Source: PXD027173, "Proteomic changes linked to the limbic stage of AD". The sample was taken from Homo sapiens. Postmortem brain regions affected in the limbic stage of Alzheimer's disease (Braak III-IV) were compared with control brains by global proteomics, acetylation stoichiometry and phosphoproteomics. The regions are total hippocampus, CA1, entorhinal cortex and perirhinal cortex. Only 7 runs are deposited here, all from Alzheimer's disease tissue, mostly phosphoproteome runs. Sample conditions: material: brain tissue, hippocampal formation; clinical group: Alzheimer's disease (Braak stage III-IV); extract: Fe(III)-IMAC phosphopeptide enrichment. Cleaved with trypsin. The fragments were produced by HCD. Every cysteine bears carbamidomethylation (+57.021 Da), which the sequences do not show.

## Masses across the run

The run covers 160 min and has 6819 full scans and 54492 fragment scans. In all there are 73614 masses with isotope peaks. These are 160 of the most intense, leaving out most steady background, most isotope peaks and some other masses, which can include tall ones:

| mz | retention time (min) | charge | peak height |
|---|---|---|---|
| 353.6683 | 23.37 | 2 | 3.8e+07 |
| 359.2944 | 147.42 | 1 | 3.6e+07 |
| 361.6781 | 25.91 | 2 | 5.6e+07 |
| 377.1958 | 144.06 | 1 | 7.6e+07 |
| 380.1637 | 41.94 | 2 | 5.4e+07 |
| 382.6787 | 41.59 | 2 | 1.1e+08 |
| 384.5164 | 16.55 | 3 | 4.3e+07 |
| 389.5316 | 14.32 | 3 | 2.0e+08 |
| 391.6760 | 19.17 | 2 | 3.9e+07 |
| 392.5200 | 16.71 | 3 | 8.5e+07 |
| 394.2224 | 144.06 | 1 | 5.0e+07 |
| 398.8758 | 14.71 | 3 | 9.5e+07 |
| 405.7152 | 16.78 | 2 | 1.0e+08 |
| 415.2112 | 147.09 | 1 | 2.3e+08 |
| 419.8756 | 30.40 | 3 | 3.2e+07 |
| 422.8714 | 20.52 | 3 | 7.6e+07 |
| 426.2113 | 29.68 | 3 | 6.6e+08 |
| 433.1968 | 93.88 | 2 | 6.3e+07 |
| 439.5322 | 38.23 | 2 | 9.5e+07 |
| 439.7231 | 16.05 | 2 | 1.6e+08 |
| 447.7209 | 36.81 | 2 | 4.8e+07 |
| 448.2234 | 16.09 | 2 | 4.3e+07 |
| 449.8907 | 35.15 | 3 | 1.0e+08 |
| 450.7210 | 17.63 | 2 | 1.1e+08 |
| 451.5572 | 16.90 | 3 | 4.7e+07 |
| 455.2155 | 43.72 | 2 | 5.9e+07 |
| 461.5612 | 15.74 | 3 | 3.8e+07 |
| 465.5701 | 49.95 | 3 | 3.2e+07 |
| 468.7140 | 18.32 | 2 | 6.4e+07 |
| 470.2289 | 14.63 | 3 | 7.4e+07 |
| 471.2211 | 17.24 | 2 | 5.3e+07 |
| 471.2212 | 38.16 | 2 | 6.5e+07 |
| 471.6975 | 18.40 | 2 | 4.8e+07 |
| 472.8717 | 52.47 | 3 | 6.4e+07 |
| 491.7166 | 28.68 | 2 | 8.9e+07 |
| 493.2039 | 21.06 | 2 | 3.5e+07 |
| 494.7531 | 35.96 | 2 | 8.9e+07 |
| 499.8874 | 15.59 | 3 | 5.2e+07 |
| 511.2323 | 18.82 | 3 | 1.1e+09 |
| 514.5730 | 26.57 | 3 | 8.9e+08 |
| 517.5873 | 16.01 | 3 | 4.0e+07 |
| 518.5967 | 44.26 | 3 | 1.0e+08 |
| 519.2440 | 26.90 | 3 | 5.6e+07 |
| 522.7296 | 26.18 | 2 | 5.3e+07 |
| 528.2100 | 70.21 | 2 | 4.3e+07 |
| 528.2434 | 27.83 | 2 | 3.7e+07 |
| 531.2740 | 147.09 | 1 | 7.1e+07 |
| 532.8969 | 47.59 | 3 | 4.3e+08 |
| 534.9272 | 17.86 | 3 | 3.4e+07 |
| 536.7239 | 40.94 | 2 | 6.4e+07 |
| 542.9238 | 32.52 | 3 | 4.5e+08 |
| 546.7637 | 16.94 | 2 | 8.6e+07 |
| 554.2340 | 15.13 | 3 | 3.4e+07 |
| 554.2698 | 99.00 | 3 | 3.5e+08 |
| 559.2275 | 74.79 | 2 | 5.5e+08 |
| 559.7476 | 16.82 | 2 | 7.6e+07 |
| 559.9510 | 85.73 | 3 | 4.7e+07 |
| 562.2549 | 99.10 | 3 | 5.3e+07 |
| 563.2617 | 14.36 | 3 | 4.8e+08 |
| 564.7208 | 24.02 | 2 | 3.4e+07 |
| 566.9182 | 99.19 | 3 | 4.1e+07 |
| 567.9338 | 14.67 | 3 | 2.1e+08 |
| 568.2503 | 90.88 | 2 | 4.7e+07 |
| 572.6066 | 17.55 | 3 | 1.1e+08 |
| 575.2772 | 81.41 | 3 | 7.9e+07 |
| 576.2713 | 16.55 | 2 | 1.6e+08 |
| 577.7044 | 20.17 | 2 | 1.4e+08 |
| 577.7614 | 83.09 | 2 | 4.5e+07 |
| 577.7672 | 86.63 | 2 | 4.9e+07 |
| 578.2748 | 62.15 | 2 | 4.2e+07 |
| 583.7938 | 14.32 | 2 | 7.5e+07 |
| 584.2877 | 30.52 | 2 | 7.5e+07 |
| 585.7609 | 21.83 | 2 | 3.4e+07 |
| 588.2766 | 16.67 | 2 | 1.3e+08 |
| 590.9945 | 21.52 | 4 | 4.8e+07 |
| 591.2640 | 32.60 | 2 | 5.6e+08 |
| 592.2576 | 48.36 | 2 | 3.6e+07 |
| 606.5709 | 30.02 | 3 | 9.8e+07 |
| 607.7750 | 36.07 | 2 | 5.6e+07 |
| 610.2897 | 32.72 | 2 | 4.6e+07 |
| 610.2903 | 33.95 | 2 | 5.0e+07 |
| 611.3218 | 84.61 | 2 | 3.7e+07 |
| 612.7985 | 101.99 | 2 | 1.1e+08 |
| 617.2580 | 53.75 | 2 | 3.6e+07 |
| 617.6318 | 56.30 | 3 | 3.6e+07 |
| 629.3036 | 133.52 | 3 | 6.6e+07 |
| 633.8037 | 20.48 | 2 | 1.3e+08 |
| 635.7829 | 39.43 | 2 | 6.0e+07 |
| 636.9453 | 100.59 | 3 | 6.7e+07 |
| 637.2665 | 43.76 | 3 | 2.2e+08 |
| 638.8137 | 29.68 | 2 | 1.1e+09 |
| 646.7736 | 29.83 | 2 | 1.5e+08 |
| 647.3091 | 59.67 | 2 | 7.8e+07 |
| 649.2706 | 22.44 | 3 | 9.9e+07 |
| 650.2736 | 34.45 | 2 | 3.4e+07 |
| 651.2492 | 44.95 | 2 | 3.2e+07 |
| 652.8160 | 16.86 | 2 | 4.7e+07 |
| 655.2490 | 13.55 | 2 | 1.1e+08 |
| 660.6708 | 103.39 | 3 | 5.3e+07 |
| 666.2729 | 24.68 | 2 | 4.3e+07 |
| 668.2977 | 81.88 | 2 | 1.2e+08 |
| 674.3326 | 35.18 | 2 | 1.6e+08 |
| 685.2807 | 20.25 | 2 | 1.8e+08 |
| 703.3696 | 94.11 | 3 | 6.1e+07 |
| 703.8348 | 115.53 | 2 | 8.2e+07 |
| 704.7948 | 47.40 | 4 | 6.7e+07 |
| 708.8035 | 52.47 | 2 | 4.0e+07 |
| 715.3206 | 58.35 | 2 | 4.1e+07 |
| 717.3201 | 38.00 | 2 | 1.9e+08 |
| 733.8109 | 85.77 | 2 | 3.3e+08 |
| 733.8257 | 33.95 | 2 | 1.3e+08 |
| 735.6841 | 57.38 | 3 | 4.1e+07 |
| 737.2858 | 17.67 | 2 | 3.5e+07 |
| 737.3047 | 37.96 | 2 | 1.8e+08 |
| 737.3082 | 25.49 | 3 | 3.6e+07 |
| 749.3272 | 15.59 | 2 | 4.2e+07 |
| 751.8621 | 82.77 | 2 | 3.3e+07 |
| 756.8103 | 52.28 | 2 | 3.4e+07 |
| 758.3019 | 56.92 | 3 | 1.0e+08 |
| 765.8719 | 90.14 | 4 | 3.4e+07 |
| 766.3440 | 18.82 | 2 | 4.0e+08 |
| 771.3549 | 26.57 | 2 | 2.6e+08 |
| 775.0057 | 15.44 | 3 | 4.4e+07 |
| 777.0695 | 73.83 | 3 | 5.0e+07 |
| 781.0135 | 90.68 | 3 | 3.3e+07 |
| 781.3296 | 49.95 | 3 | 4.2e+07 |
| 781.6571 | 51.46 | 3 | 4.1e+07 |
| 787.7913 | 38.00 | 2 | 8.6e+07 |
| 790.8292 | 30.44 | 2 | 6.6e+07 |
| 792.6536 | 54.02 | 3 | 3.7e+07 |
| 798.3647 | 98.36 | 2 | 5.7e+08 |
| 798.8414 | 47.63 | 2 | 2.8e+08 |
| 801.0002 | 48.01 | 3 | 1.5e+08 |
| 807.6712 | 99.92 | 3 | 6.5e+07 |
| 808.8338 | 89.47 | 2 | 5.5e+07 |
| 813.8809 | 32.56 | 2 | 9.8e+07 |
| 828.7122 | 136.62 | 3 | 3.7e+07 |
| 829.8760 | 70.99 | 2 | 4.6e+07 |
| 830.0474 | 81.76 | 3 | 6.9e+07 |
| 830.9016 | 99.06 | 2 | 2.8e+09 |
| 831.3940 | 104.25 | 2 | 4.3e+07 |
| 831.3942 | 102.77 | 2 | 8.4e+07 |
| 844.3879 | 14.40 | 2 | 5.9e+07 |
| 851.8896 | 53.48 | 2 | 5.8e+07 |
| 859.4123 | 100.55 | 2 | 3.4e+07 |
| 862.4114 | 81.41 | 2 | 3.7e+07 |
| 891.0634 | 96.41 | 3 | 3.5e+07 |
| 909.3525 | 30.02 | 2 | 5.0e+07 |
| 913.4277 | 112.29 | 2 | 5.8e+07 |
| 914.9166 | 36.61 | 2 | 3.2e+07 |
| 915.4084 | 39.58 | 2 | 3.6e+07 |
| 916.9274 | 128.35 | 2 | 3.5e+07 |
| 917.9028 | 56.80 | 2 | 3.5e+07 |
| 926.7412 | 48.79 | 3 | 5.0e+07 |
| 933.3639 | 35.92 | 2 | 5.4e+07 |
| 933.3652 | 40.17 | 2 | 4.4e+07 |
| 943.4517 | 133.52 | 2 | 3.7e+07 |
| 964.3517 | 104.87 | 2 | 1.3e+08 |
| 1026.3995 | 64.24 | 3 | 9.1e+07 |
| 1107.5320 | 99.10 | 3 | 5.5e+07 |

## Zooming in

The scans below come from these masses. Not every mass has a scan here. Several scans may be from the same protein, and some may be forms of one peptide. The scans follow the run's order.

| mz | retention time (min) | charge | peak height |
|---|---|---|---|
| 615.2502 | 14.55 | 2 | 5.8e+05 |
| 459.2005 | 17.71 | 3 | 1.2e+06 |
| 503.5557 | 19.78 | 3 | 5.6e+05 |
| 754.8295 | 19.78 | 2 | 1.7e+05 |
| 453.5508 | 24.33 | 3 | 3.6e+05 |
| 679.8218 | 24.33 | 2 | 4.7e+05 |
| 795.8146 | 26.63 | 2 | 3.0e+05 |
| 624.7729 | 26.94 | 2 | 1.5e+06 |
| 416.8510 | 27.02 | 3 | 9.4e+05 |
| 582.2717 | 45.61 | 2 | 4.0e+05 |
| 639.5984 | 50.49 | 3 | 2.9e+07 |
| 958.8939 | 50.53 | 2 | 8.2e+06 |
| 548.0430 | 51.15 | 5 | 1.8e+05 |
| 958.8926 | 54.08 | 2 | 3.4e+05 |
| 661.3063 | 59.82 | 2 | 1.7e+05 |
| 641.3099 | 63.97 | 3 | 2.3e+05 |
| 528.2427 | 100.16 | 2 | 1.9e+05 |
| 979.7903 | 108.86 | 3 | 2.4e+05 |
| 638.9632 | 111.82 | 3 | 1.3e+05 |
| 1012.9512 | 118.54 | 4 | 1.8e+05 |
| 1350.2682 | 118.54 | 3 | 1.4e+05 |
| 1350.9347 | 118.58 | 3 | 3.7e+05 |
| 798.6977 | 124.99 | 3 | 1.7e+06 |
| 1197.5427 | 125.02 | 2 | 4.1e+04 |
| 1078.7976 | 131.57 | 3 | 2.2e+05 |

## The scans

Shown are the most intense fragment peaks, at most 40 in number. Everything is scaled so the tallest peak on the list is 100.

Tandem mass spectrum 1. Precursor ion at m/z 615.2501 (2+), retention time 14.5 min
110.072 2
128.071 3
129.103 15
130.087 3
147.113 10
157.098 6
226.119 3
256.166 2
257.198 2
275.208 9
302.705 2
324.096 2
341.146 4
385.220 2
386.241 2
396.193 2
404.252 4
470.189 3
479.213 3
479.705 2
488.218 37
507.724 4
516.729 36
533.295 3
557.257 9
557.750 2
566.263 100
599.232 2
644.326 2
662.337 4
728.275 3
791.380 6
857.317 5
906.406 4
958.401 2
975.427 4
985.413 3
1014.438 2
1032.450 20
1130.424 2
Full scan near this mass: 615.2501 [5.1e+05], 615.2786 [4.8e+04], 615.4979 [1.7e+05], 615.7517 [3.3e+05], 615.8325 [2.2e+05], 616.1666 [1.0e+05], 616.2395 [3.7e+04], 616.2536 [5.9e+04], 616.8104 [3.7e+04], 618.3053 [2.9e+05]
Potential peptides:
* VGS(ph)DEEEEKK (0.99)
Protein: Heat shock protein HSP 90-alpha (HSP90AA1, P07900) (or a close relative)
Annotated peaks: [(147.113, "y1"), (275.208, "y2"), (404.252, "y3"), (533.295, "y4"), (662.337, "y5"), (791.380, "y6"), (396.193, "y6 2+"), (906.406, "y7"), (1130.424, "y9"), (157.098, "b2"), (324.096, "b3"), (130.087, "y1-NH3"), (257.198, "y2-H2O"), (386.241, "y3-H2O"), (644.326, "y5-H2O"), (975.427, "y8-H3PO4"), (488.218, "y8-H3PO4 2+"), (1032.450, "y9-H3PO4"), (516.729, "y9-H3PO4 2+"), (226.119, "b3-H3PO4"), (341.146, "b4-H3PO4"), (470.189, "b5-H3PO4"), (599.232, "b6-H3PO4"), (728.275, "b7-H3PO4"), (857.317, "b8-H3PO4"), (985.413, "b9-H3PO4"), (129.103, "a2"), (566.263, "precursor-H3PO4 2+")]

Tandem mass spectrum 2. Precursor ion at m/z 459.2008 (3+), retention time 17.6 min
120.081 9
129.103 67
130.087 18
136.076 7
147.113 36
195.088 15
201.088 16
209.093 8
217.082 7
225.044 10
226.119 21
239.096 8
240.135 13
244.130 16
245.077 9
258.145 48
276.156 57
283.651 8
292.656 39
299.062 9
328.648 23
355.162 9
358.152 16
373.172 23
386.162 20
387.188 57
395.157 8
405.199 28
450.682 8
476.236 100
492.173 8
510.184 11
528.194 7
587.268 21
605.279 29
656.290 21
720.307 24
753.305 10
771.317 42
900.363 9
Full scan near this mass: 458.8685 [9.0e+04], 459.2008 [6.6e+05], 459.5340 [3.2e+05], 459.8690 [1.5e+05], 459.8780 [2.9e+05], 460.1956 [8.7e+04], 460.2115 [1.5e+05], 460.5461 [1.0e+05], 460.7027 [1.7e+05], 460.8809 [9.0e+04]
Potential peptides:
* DKEVS(-h2o)DDEAEEK (0.80)
* DKEVSD(-h2o)DEAEEK (0.05)
Protein: Heat shock protein HSP 90-alpha (HSP90AA1, P07900)
Annotated peaks, taking the likeliest candidate: [(147.113, "y1"), (276.156, "y2"), (405.199, "y3"), (476.236, "y4"), (605.279, "y5"), (720.307, "y6"), (244.130, "b2"), (373.172, "b3"), (656.290, "b6"), (328.648, "b6 2+"), (771.317, "b7"), (386.162, "b7 2+"), (900.363, "b8"), (450.682, "b8 2+"), (129.103, "y1-H2O"), (130.087, "y1-NH3"), (258.145, "y2-H2O"), (387.188, "y3-H2O"), (587.268, "y5-H2O"), (226.119, "b2-H2O"), (355.162, "b3-H2O"), (753.305, "b7-H2O"), (201.088, "internal EA"), (217.082, "internal DE-CO"), (245.077, "internal DE")]

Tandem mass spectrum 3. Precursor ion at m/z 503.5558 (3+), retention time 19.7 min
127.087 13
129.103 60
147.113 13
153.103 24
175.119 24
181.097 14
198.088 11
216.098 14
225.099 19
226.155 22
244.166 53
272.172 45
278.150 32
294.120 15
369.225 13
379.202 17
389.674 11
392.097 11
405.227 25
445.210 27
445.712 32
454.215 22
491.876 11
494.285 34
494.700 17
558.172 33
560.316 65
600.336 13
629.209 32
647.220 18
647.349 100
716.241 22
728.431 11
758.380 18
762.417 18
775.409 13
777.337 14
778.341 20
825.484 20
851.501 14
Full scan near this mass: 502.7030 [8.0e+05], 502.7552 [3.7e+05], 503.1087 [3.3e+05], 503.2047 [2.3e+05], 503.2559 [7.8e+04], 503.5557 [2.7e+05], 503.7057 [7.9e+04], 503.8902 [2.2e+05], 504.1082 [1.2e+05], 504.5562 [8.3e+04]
Potential peptides:
* SHS(ph)PSASQSGSQLR (0.98)
Protein: LIM domain only protein 7 (LMO7, Q8WWI1)
Annotated peaks: [(175.119, "y1"), (560.316, "y5"), (647.349, "y6"), (775.409, "y7"), (225.099, "b2"), (392.097, "b3"), (647.220, "b6"), (758.380, "y7-NH3"), (379.202, "y7-H2O 2+"), (294.120, "b3-H3PO4"), (558.172, "b5-H2O"), (629.209, "b6-H2O"), (716.241, "b7-H2O")]

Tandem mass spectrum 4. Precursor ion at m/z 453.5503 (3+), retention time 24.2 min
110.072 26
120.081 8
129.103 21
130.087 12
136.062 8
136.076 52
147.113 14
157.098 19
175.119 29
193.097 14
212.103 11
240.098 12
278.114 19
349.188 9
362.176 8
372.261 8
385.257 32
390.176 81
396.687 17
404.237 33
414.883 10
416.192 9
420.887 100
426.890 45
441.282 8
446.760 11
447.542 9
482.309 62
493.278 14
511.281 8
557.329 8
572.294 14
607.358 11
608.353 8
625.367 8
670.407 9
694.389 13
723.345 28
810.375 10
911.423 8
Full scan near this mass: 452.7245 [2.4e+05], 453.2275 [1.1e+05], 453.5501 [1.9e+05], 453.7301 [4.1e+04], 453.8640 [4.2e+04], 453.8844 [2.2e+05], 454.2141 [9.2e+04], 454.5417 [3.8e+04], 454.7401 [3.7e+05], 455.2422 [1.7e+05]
Potential peptides:
* VGGYATSPSS(ph)PKK (0.95)
Protein: Isoform 2 of Echinoderm microtubule-associated protein-like 2 (EML2, O95834-2) (or a close relative)
Annotated peaks: [(147.113, "y1"), (372.261, "y3"), (723.345, "y6"), (362.176, "y6 2+"), (810.375, "y7"), (911.423, "y8"), (157.098, "b2"), (130.087, "y1-NH3"), (441.282, "y4-H3PO4"), (625.367, "y6-H3PO4"), (396.687, "y7-H2O 2+"), (129.103, "a2"), (420.887, "precursor-H3PO4 3+"), (447.542, "precursor-H2O 3+"), (278.114, "internal GGY"), (136.076, "immonium Y")]

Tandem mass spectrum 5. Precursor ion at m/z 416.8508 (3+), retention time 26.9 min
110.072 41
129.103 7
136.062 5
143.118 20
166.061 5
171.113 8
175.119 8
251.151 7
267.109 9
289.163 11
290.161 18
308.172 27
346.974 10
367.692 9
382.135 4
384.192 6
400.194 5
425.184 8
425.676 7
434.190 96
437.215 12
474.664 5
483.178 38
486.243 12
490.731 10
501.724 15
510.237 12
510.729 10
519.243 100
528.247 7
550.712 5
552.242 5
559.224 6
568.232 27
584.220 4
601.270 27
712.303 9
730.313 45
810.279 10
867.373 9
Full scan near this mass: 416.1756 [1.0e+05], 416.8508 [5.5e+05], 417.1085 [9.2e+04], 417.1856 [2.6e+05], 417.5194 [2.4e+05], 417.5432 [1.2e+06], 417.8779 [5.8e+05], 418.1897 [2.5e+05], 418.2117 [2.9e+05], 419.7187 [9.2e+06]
Potential peptides:
* LGIHEDS(ph)QNR (0.99)
Protein: Heat shock protein HSP 90-alpha (HSP90AA1, P07900)
Annotated peaks: [(175.119, "y1"), (289.163, "y2"), (584.220, "y4"), (483.178, "y7 2+"), (568.232, "y9 2+"), (171.113, "b2"), (400.194, "y3-NH3"), (486.243, "y4-H3PO4"), (601.270, "y5-H3PO4"), (730.313, "y6-H3PO4"), (810.279, "y6-H2O"), (867.373, "y7-H3PO4"), (434.190, "y7-H3PO4 2+"), (474.664, "y7-NH3 2+"), (490.731, "y8-H3PO4 2+"), (519.243, "y9-H3PO4 2+"), (559.224, "y9-H2O 2+"), (143.118, "a2"), (384.192, "precursor-H3PO4 3+"), (251.151, "internal IH"), (267.109, "internal HE"), (308.172, "internal GIH"), (382.135, "internal HED"), (437.215, "internal GIHE"), (110.072, "immonium H")]

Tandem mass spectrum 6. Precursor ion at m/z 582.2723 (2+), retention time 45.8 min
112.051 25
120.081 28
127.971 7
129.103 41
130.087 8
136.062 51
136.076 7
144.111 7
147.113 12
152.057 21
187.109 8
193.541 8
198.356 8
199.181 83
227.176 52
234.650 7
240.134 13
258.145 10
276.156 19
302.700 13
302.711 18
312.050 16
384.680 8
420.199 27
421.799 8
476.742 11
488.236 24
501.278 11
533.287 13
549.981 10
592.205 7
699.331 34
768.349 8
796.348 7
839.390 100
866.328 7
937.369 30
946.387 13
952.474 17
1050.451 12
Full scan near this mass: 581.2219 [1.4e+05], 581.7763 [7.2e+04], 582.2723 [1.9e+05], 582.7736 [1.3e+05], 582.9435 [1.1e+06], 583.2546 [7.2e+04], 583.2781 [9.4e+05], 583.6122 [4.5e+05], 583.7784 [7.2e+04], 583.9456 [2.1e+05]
Potential peptides:
* ILAS(ph)PNPDEK (0.99)
Protein: Syntaxin-1A (STX1A, Q16623)
Annotated peaks: [(147.113, "y1"), (276.156, "y2"), (488.236, "y4"), (699.331, "y6"), (866.328, "y7"), (937.369, "y8"), (1050.451, "y9"), (227.176, "b2"), (129.103, "y1-H2O"), (130.087, "y1-NH3"), (258.145, "y2-H2O"), (768.349, "y7-H3PO4"), (384.680, "y7-H3PO4 2+"), (839.390, "y8-H3PO4"), (420.199, "y8-H3PO4 2+"), (952.474, "y9-H3PO4"), (476.742, "y9-H3PO4 2+"), (199.181, "a2"), (533.287, "precursor-H3PO4 2+")]

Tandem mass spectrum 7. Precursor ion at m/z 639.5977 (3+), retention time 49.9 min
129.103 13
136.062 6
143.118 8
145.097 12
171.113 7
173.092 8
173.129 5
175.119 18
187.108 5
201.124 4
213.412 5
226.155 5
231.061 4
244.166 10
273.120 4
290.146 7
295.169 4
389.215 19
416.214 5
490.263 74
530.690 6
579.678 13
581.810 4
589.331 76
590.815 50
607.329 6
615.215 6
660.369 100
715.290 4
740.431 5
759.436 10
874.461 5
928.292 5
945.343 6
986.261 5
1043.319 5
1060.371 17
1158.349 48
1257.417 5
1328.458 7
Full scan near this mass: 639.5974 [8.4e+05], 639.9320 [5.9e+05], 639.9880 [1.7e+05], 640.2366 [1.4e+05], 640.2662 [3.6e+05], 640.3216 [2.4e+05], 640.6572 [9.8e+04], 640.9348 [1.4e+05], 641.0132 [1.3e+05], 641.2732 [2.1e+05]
Potential peptides:
* TAKDS(ph)DDDDDVAVTVDR (0.98)
Protein: Syntaxin-1A (STX1A, Q16623)
Annotated peaks: [(175.119, "y1"), (290.146, "y2"), (389.215, "y3"), (490.263, "y4"), (589.331, "y5"), (295.169, "y5 2+"), (660.369, "y6"), (759.436, "y7"), (874.461, "y8"), (173.092, "b2"), (416.214, "b4"), (928.292, "b8"), (1043.319, "b9"), (1158.349, "b10"), (579.678, "b10 2+"), (1257.417, "b11"), (1328.458, "b12"), (273.120, "y2-NH3"), (715.290, "b7-H3PO4"), (945.343, "b9-H3PO4"), (1060.371, "b10-H3PO4"), (530.690, "b10-H3PO4 2+"), (145.097, "a2"), (143.118, "internal VA-CO"), (171.113, "internal VA"), (173.129, "internal VT-CO"), (201.124, "internal VT"), (231.061, "internal DD")]

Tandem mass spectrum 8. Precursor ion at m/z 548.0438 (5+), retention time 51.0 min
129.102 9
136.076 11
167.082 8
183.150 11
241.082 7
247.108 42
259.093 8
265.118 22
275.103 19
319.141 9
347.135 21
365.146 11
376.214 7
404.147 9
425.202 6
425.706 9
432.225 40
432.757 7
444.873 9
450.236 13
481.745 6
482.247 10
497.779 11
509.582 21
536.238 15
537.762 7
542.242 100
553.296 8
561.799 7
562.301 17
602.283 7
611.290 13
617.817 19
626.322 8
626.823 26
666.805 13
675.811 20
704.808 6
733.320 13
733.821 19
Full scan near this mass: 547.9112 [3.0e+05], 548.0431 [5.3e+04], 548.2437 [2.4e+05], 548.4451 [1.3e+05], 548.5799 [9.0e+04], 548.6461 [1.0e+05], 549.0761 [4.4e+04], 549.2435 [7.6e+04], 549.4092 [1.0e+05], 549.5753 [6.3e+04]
Potential peptides:
* ESEDKPEIEDVGSDEEEEKKDGDK (0.60)
Protein: Heat shock protein HSP 90-alpha (HSP90AA1, P07900), if the peptide is right
Annotated peaks: [(704.808, "y12 2+"), (733.320, "y13 2+"), (129.102, "y1-H2O"), (733.821, "y13 2+ isotope")]

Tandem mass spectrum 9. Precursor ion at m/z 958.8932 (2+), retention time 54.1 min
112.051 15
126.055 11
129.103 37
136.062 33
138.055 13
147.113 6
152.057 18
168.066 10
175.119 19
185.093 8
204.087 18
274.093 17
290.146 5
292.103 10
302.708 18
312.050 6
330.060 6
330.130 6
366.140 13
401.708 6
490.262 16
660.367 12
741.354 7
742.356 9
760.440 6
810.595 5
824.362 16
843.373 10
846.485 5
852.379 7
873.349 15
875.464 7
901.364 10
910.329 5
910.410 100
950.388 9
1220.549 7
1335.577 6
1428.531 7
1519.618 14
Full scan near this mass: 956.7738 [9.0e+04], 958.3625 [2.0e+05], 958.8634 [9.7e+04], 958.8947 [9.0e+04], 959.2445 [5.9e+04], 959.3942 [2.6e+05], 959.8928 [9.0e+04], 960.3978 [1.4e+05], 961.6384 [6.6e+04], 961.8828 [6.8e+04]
The same neutral mass as scan 7, at another charge, but 4 min later. The peaks in common include scan 7's y1, y2, y4 and y6.
Potential peptides:
* TAKDS(ph)DDDDDVAVTVDR (0.55)
* T(ph)AKDSDDDDDVAVTVDR (0.30)
Protein: Syntaxin-1A (STX1A, Q16623)
Annotated peaks, taking the likeliest candidate: [(175.119, "y1"), (290.146, "y2"), (490.262, "y4"), (660.367, "y6"), (950.388, "precursor-NH3 2+")]

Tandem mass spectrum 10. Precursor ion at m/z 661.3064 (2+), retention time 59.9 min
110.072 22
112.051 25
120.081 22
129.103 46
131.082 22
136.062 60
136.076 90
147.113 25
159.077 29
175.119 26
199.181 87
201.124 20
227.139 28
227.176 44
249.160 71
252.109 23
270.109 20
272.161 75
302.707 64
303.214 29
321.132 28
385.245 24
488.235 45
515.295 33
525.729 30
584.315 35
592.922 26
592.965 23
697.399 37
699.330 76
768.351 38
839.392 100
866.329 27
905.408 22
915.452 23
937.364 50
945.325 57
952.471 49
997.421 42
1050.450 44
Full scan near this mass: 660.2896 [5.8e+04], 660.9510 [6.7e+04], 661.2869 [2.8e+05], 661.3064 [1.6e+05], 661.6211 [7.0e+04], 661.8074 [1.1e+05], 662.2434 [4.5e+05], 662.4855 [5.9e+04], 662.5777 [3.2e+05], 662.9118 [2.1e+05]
Against scan 6, the neutral mass is about 158.07 Da heavier. Shared peaks include that scan's y1, y4, y6, y7, y8 and y9. Shifted by that mass: that scan's b2 to 385.245 (b4 here).
Potential peptides:
* SAILAS(ph)PNPDEK (0.99)
Protein: Syntaxin-1A (STX1A, Q16623)
Annotated peaks: [(147.113, "y1"), (488.235, "y4"), (699.330, "y6"), (866.329, "y7"), (937.364, "y8"), (1050.450, "y9"), (525.729, "y9 2+"), (159.077, "b2"), (272.161, "b3"), (385.245, "b4"), (129.103, "y1-H2O"), (768.351, "y7-H3PO4"), (839.392, "y8-H3PO4"), (952.471, "y9-H3PO4"), (131.082, "a2")]

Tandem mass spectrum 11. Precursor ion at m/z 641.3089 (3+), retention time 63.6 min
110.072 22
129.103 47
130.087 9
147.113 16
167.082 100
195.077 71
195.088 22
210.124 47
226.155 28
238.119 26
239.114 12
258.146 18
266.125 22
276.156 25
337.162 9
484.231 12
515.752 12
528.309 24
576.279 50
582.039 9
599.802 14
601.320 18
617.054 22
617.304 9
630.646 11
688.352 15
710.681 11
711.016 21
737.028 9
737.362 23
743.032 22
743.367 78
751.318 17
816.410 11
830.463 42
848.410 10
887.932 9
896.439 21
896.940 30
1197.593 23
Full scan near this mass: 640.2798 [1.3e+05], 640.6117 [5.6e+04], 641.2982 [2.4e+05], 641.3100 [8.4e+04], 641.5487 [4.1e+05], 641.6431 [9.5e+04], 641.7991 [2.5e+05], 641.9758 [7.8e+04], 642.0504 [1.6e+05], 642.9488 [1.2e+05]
Potential peptides:
* GHAAFTS(ph)DPKPTIEVSGK (0.60)
* GHAAFT(ph)SDPKPTIEVSGK (0.30)
Protein: Glutathione reductase, mitochondrial (GSR, P00390)
Annotated peaks, taking the likeliest candidate: [(147.113, "y1"), (830.463, "y8"), (528.309, "y10 2+"), (195.088, "b2"), (266.125, "b3"), (337.162, "b4"), (484.231, "b5"), (129.103, "y1-H2O"), (130.087, "y1-NH3"), (110.072, "immonium H")]

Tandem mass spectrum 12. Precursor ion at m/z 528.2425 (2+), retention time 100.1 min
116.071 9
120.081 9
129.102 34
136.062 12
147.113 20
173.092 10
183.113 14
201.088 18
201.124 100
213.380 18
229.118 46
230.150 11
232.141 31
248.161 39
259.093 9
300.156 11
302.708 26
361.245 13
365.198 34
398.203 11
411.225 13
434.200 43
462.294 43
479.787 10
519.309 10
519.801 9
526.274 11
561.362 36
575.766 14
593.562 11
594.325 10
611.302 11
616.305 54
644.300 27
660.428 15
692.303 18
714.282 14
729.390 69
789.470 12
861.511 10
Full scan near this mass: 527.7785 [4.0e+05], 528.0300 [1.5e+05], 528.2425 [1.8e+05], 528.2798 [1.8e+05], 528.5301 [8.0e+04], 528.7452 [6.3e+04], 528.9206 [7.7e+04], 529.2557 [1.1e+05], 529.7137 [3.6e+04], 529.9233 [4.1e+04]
Potential peptides:
* DLLS(ph)ISDGR (0.99)
Protein: Myeloid leukemia factor 1 (MLF1, P58340)
Annotated peaks: [(232.141, "y2"), (434.200, "y4"), (714.282, "y6"), (229.118, "b2"), (616.305, "y6-H3PO4"), (729.390, "y7-H3PO4"), (365.198, "y7-H3PO4 2+"), (411.225, "b4-H3PO4"), (201.124, "a2")]

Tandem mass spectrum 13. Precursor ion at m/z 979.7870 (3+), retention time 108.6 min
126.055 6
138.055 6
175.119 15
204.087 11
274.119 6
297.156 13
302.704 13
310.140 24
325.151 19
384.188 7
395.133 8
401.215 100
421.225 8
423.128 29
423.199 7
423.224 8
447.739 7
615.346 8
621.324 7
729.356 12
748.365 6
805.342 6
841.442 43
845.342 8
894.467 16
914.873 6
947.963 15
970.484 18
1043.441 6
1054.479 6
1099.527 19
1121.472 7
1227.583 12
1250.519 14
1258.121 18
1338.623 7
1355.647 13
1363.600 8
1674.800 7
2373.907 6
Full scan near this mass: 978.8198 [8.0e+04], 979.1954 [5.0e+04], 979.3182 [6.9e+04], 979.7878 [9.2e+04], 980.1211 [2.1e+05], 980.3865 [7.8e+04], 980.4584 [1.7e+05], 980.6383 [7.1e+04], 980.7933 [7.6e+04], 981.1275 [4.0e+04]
Potential peptides:
* SS(ph)PAPPDLPTPGSAAGVQQEEPETIPER (0.80)
* S(ph)SPAPPDLPTPGSAAGVQQEEPETIPER (0.05)
Protein: Zinc finger and SCAN domain-containing protein 18 (ZSCAN18, Q8TBC5)
Annotated peaks, taking the likeliest candidate: [(175.119, "y1"), (401.215, "y3"), (615.346, "y5"), (841.442, "y7"), (421.225, "y7 2+"), (970.484, "y8"), (1099.527, "y9"), (1227.583, "y10"), (1355.647, "y11"), (947.963, "y18 2+"), (1258.121, "y24 2+"), (423.128, "b4"), (845.342, "b8"), (1043.441, "b10"), (384.188, "y3-NH3"), (1338.623, "y11-NH3"), (325.151, "b4-H3PO4"), (395.133, "a4"), (310.140, "internal PPD"), (423.224, "internal PPDL"), (621.324, "internal PPDLPT")]

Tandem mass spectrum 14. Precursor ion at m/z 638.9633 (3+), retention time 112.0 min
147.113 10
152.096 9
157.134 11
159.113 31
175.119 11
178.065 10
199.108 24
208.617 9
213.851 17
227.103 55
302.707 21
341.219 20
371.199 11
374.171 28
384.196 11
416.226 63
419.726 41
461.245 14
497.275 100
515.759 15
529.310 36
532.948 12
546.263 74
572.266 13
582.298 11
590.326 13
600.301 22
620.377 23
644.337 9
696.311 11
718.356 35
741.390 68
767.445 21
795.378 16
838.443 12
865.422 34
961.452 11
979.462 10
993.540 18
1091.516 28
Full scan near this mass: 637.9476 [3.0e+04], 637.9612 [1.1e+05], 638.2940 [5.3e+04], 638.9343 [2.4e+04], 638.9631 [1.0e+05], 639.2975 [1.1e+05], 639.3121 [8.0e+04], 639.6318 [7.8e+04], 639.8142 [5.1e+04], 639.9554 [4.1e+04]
Potential peptides:
* SDLGHWVTT(ph)PPDIPGSR (0.85)
* SDLGHWVT(ph)TPPDIPGSR (0.15)
Protein: Mitochondrial outer membrane protein SLC25A46 (SLC25A46, Q96AG3)
Annotated peaks, taking the likeliest candidate: [(175.119, "y1"), (416.226, "y4"), (208.617, "y4 2+"), (529.310, "y5"), (644.337, "y6"), (741.390, "y7"), (371.199, "y7 2+"), (838.443, "y8"), (419.726, "y8 2+"), (696.311, "b6"), (795.378, "b7"), (461.245, "y9-H3PO4 2+"), (979.462, "b9-H3PO4")]

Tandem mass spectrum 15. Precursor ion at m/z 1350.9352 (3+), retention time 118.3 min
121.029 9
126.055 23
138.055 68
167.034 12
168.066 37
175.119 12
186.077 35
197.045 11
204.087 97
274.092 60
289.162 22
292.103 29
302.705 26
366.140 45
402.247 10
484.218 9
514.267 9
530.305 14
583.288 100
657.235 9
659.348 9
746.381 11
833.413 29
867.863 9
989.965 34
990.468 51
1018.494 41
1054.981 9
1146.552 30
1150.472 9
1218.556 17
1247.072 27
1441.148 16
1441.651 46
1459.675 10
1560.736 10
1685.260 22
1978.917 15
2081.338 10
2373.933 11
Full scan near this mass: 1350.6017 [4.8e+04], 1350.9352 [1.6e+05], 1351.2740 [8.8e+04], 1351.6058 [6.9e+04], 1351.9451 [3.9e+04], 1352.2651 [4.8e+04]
Potential peptides:
* S(ph)PPYGVPTTSTPYEGPTEEPFSSGGGGSVQGQSSEQLNR with an M+2 precursor (0.85)
Protein: Mitochondrial outer membrane protein SLC25A46 (SLC25A46, Q96AG3)
Annotated peaks: [(175.119, "y1"), (289.162, "y2"), (402.247, "y3"), (530.305, "y4"), (659.348, "y5"), (746.381, "y6"), (833.413, "y7"), (1018.494, "y9"), (1146.552, "y10"), (1560.736, "y16"), (1978.917, "y20"), (989.965, "y20 2+"), (1441.148, "y28 2+"), (484.218, "b5-H3PO4"), (583.288, "b6-H3PO4"), (1459.675, "b14-H3PO4"), (514.267, "internal PPYGV"), (990.468, "y20 2+ isotope"), (1441.651, "y28 2+ isotope")]

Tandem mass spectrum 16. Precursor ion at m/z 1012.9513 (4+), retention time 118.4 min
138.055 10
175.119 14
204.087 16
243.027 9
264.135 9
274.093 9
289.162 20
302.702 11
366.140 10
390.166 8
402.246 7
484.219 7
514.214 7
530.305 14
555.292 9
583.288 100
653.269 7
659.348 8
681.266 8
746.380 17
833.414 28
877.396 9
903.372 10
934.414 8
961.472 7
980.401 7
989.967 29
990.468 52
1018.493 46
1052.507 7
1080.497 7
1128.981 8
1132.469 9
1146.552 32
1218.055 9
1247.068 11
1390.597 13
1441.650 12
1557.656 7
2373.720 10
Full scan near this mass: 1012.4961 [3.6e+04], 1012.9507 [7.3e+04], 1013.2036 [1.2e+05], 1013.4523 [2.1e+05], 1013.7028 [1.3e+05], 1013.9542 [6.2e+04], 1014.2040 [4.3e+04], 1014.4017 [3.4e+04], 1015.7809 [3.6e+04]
Potential peptides:
* S(ph)PPYGVPTTSTPYEGPTEEPFSSGGGGSVQGQSSEQLNR (0.90)
Protein: Mitochondrial outer membrane protein SLC25A46 (SLC25A46, Q96AG3)
Annotated peaks: [(175.119, "y1"), (289.162, "y2"), (402.246, "y3"), (530.305, "y4"), (659.348, "y5"), (746.380, "y6"), (833.414, "y7"), (961.472, "y8"), (1018.493, "y9"), (1146.552, "y10"), (989.967, "y20 2+"), (1218.055, "y24 2+"), (681.266, "b6"), (1557.656, "b14"), (264.135, "b3-H3PO4"), (484.219, "b5-H3PO4"), (583.288, "b6-H3PO4"), (653.269, "a6"), (390.166, "internal PYE"), (990.468, "y20 2+ isotope")]

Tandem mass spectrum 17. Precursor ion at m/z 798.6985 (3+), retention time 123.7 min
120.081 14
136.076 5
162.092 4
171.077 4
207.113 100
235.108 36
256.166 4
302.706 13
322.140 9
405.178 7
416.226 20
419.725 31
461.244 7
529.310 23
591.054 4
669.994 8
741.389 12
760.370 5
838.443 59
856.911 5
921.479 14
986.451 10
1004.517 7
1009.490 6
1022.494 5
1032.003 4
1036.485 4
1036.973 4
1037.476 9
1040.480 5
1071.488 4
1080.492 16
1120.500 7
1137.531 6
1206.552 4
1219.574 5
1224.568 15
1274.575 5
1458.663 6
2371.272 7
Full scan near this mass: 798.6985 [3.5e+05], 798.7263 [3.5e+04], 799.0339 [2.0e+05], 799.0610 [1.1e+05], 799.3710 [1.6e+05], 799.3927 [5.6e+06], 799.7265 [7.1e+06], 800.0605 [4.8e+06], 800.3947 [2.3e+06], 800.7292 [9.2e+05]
Against scan 14, this peptide measures about 479.21 Da heavier. Recurring here: scan 14's y4, y5, y7, y8 and y8 2+. Shifted by that mass: scan 14's b7 to 1274.575 (b12 here).
Potential peptides:
* SFSTGSDLGHWVTT(ph)PPDIPGSR (0.98)
Protein: Mitochondrial outer membrane protein SLC25A46 (SLC25A46, Q96AG3)
Annotated peaks: [(416.226, "y4"), (529.310, "y5"), (741.389, "y7"), (838.443, "y8"), (419.725, "y8 2+"), (1120.500, "y10"), (1219.574, "y11"), (856.911, "y15 2+"), (986.451, "y18 2+"), (1036.973, "y19 2+"), (1080.492, "y20 2+"), (235.108, "b2"), (322.140, "b3"), (1274.575, "b12"), (921.479, "y9-H3PO4"), (461.244, "y9-H3PO4 2+"), (1071.488, "y20-H2O 2+"), (405.178, "b4-H2O"), (1458.663, "b14-H3PO4"), (207.113, "a2"), (120.081, "immonium F"), (1037.476, "y19 2+ isotope")]

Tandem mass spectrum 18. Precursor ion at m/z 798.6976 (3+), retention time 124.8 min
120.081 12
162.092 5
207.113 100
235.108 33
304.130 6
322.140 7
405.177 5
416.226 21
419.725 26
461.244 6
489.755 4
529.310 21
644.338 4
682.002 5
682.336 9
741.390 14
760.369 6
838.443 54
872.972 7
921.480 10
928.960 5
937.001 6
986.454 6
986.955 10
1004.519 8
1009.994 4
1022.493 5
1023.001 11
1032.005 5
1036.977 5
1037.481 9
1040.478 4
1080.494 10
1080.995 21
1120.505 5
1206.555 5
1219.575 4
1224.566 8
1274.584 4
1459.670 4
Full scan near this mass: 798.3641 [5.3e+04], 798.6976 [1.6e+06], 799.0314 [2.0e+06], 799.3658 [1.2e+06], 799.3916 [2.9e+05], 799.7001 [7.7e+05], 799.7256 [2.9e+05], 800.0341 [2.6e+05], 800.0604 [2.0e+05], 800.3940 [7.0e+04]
The same precursor as scan 17. The peaks in common include scan 17's y7, y8, y8 2+, y10, y11, y18 2+, y19 2+ and y20 2+.
Potential peptides:
* SFSTGSDLGHWVTT(ph)PPDIPGSR (0.98)
Protein: Mitochondrial outer membrane protein SLC25A46 (SLC25A46, Q96AG3)
Annotated peaks: [(416.226, "y4"), (529.310, "y5"), (644.338, "y6"), (741.390, "y7"), (838.443, "y8"), (419.725, "y8 2+"), (1120.505, "y10"), (1219.575, "y11"), (986.454, "y18 2+"), (1036.977, "y19 2+"), (1080.494, "y20 2+"), (235.108, "b2"), (322.140, "b3"), (1274.584, "b12"), (921.480, "y9-H3PO4"), (461.244, "y9-H3PO4 2+"), (304.130, "b3-H2O"), (405.177, "b4-H2O"), (207.113, "a2"), (120.081, "immonium F"), (986.955, "y18 2+ isotope"), (1037.481, "y19 2+ isotope"), (1080.995, "y20 2+ isotope")]

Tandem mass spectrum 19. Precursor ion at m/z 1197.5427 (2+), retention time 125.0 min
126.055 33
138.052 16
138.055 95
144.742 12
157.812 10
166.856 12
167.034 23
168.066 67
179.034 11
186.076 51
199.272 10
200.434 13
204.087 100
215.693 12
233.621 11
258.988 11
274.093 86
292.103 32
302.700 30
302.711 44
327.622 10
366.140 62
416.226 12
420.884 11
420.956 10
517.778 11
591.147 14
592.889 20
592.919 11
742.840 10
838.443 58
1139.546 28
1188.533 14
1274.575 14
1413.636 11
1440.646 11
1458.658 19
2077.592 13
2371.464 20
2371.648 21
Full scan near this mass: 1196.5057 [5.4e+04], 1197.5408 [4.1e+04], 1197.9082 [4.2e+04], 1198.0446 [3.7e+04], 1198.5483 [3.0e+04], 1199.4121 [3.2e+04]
Potential peptides:
* SFSTGSDLGHWVTT(ph)PPDIPGSR (0.40)
* S(ph)FSTGSDLGHWVTTPPDIPGSR (0.10)
* SFSTGSDLGHWVT(ph)TPPDIPGSR (0.10)
Protein: Mitochondrial outer membrane protein SLC25A46 (SLC25A46, Q96AG3), if the peptide is right
Annotated peaks, taking the likeliest candidate: [(416.226, "y4"), (838.443, "y8"), (1274.575, "b12"), (1458.658, "b14-H3PO4"), (1188.533, "precursor-H2O 2+")]

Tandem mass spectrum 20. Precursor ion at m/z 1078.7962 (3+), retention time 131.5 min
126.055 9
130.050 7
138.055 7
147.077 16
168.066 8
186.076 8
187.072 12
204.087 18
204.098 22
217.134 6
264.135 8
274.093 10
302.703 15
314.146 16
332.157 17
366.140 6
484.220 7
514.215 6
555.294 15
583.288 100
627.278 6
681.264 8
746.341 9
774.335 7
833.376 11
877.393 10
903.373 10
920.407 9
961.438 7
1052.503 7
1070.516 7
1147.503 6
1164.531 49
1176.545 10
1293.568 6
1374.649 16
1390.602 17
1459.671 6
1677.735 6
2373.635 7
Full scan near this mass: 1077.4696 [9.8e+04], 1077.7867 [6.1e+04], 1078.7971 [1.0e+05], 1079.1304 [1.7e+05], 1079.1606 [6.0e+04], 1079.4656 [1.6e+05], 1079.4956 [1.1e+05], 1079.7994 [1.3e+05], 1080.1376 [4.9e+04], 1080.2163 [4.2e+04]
Potential peptides:
* S(ph)PPYGVPTTSTPYEGPTEEPFSSGGGGSVQGQ (0.90)
Protein: Mitochondrial outer membrane protein SLC25A46 (SLC25A46, Q96AG3)
Annotated peaks: [(147.077, "y1"), (204.098, "y2"), (332.157, "y3"), (746.341, "y9"), (833.376, "y10"), (920.407, "y11"), (1164.531, "y13"), (1293.568, "y14"), (1677.735, "y18"), (681.264, "b6"), (130.050, "y1-NH3"), (187.072, "y2-NH3"), (314.146, "y3-H2O"), (903.373, "y11-NH3"), (1147.503, "y13-NH3"), (264.135, "b3-H3PO4"), (484.220, "b5-H3PO4"), (583.288, "b6-H3PO4"), (1070.516, "b11-H3PO4"), (1459.671, "b14-H3PO4")]

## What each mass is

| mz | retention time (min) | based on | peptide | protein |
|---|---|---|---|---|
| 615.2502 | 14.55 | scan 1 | VGS(ph)DEEEEKK | HSP90AA1 (or a close relative) |
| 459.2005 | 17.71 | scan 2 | DKEVS(-h2o)DDEAEEK (site uncertain) | HSP90AA1 |
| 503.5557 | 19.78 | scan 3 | SHS(ph)PSASQSGSQLR | LMO7 |
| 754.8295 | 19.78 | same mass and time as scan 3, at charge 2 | SHS(ph)PSASQSGSQLR | LMO7 |
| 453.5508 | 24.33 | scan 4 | VGGYATSPSS(ph)PKK | EML2 (or a close relative) |
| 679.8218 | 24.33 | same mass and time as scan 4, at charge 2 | VGGYATSPSS(ph)PKK | EML2 (or a close relative) |
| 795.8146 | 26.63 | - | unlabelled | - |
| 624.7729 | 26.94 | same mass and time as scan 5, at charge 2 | LGIHEDS(ph)QNR | HSP90AA1 |
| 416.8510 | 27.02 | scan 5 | LGIHEDS(ph)QNR | HSP90AA1 |
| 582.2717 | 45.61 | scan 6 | ILAS(ph)PNPDEK | STX1A |
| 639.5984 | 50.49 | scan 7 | TAKDS(ph)DDDDDVAVTVDR | STX1A |
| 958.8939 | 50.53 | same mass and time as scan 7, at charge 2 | TAKDS(ph)DDDDDVAVTVDR | STX1A |
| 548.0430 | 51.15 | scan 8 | ESEDKPEIEDVGSDEEEEKKDGDK (uncertain) | HSP90AA1, if the peptide is right |
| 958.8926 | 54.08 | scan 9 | TAKDS(ph)DDDDDVAVTVDR (site uncertain) | STX1A |
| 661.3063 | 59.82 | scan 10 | SAILAS(ph)PNPDEK | STX1A |
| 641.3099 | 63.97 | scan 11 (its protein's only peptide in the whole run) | GHAAFTS(ph)DPKPTIEVSGK (site uncertain) | GSR (rests on one peptide) |
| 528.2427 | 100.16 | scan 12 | DLLS(ph)ISDGR | MLF1 |
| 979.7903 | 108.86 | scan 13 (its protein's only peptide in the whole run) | SS(ph)PAPPDLPTPGSAAGVQQEEPETIPER (site uncertain) | ZSCAN18 (rests on one peptide) |
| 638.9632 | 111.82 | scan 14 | SDLGHWVTT(ph)PPDIPGSR (site uncertain) | SLC25A46 |
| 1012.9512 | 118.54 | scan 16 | S(ph)PPYGVPTTSTPYEGPTEEPFSSGGGGSVQGQSSEQLNR | SLC25A46 |
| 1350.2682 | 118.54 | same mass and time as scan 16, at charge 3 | S(ph)PPYGVPTTSTPYEGPTEEPFSSGGGGSVQGQSSEQLNR | SLC25A46 |
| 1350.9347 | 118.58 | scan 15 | S(ph)PPYGVPTTSTPYEGPTEEPFSSGGGGSVQGQSSEQLNR with an M+2 precursor | SLC25A46 |
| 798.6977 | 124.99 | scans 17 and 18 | SFSTGSDLGHWVTT(ph)PPDIPGSR | SLC25A46 |
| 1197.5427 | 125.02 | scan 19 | SFSTGSDLGHWVTT(ph)PPDIPGSR (only a guess) | SLC25A46, if the peptide is right |
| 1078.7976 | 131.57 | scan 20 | S(ph)PPYGVPTTSTPYEGPTEEPFSSGGGGSVQGQ | SLC25A46 |

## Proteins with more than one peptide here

- Scans 1, 2 and 5: 3 peptides of Heat shock protein HSP 90-alpha (HSP90AA1, P07900). These scans cover residues 227-238, 261-270 and 447-456 of its 732 residues. 1 of the peptides could also come from a close relative. Scan 8 may belong here too.
- Scans 6, 7, 9 and 10: 3 peptides of Syntaxin-1A (STX1A, Q16623). These scans cover residues 10-26 and 59-70 of its 288 residues.
- Scans 14, 15, 16, 17, 18 and 20: 4 peptides of Mitochondrial outer membrane protein SLC25A46 (SLC25A46, Q96AG3). These scans cover residues 32-53 and 61-99 of its 418 residues. Scan 19 may belong here too.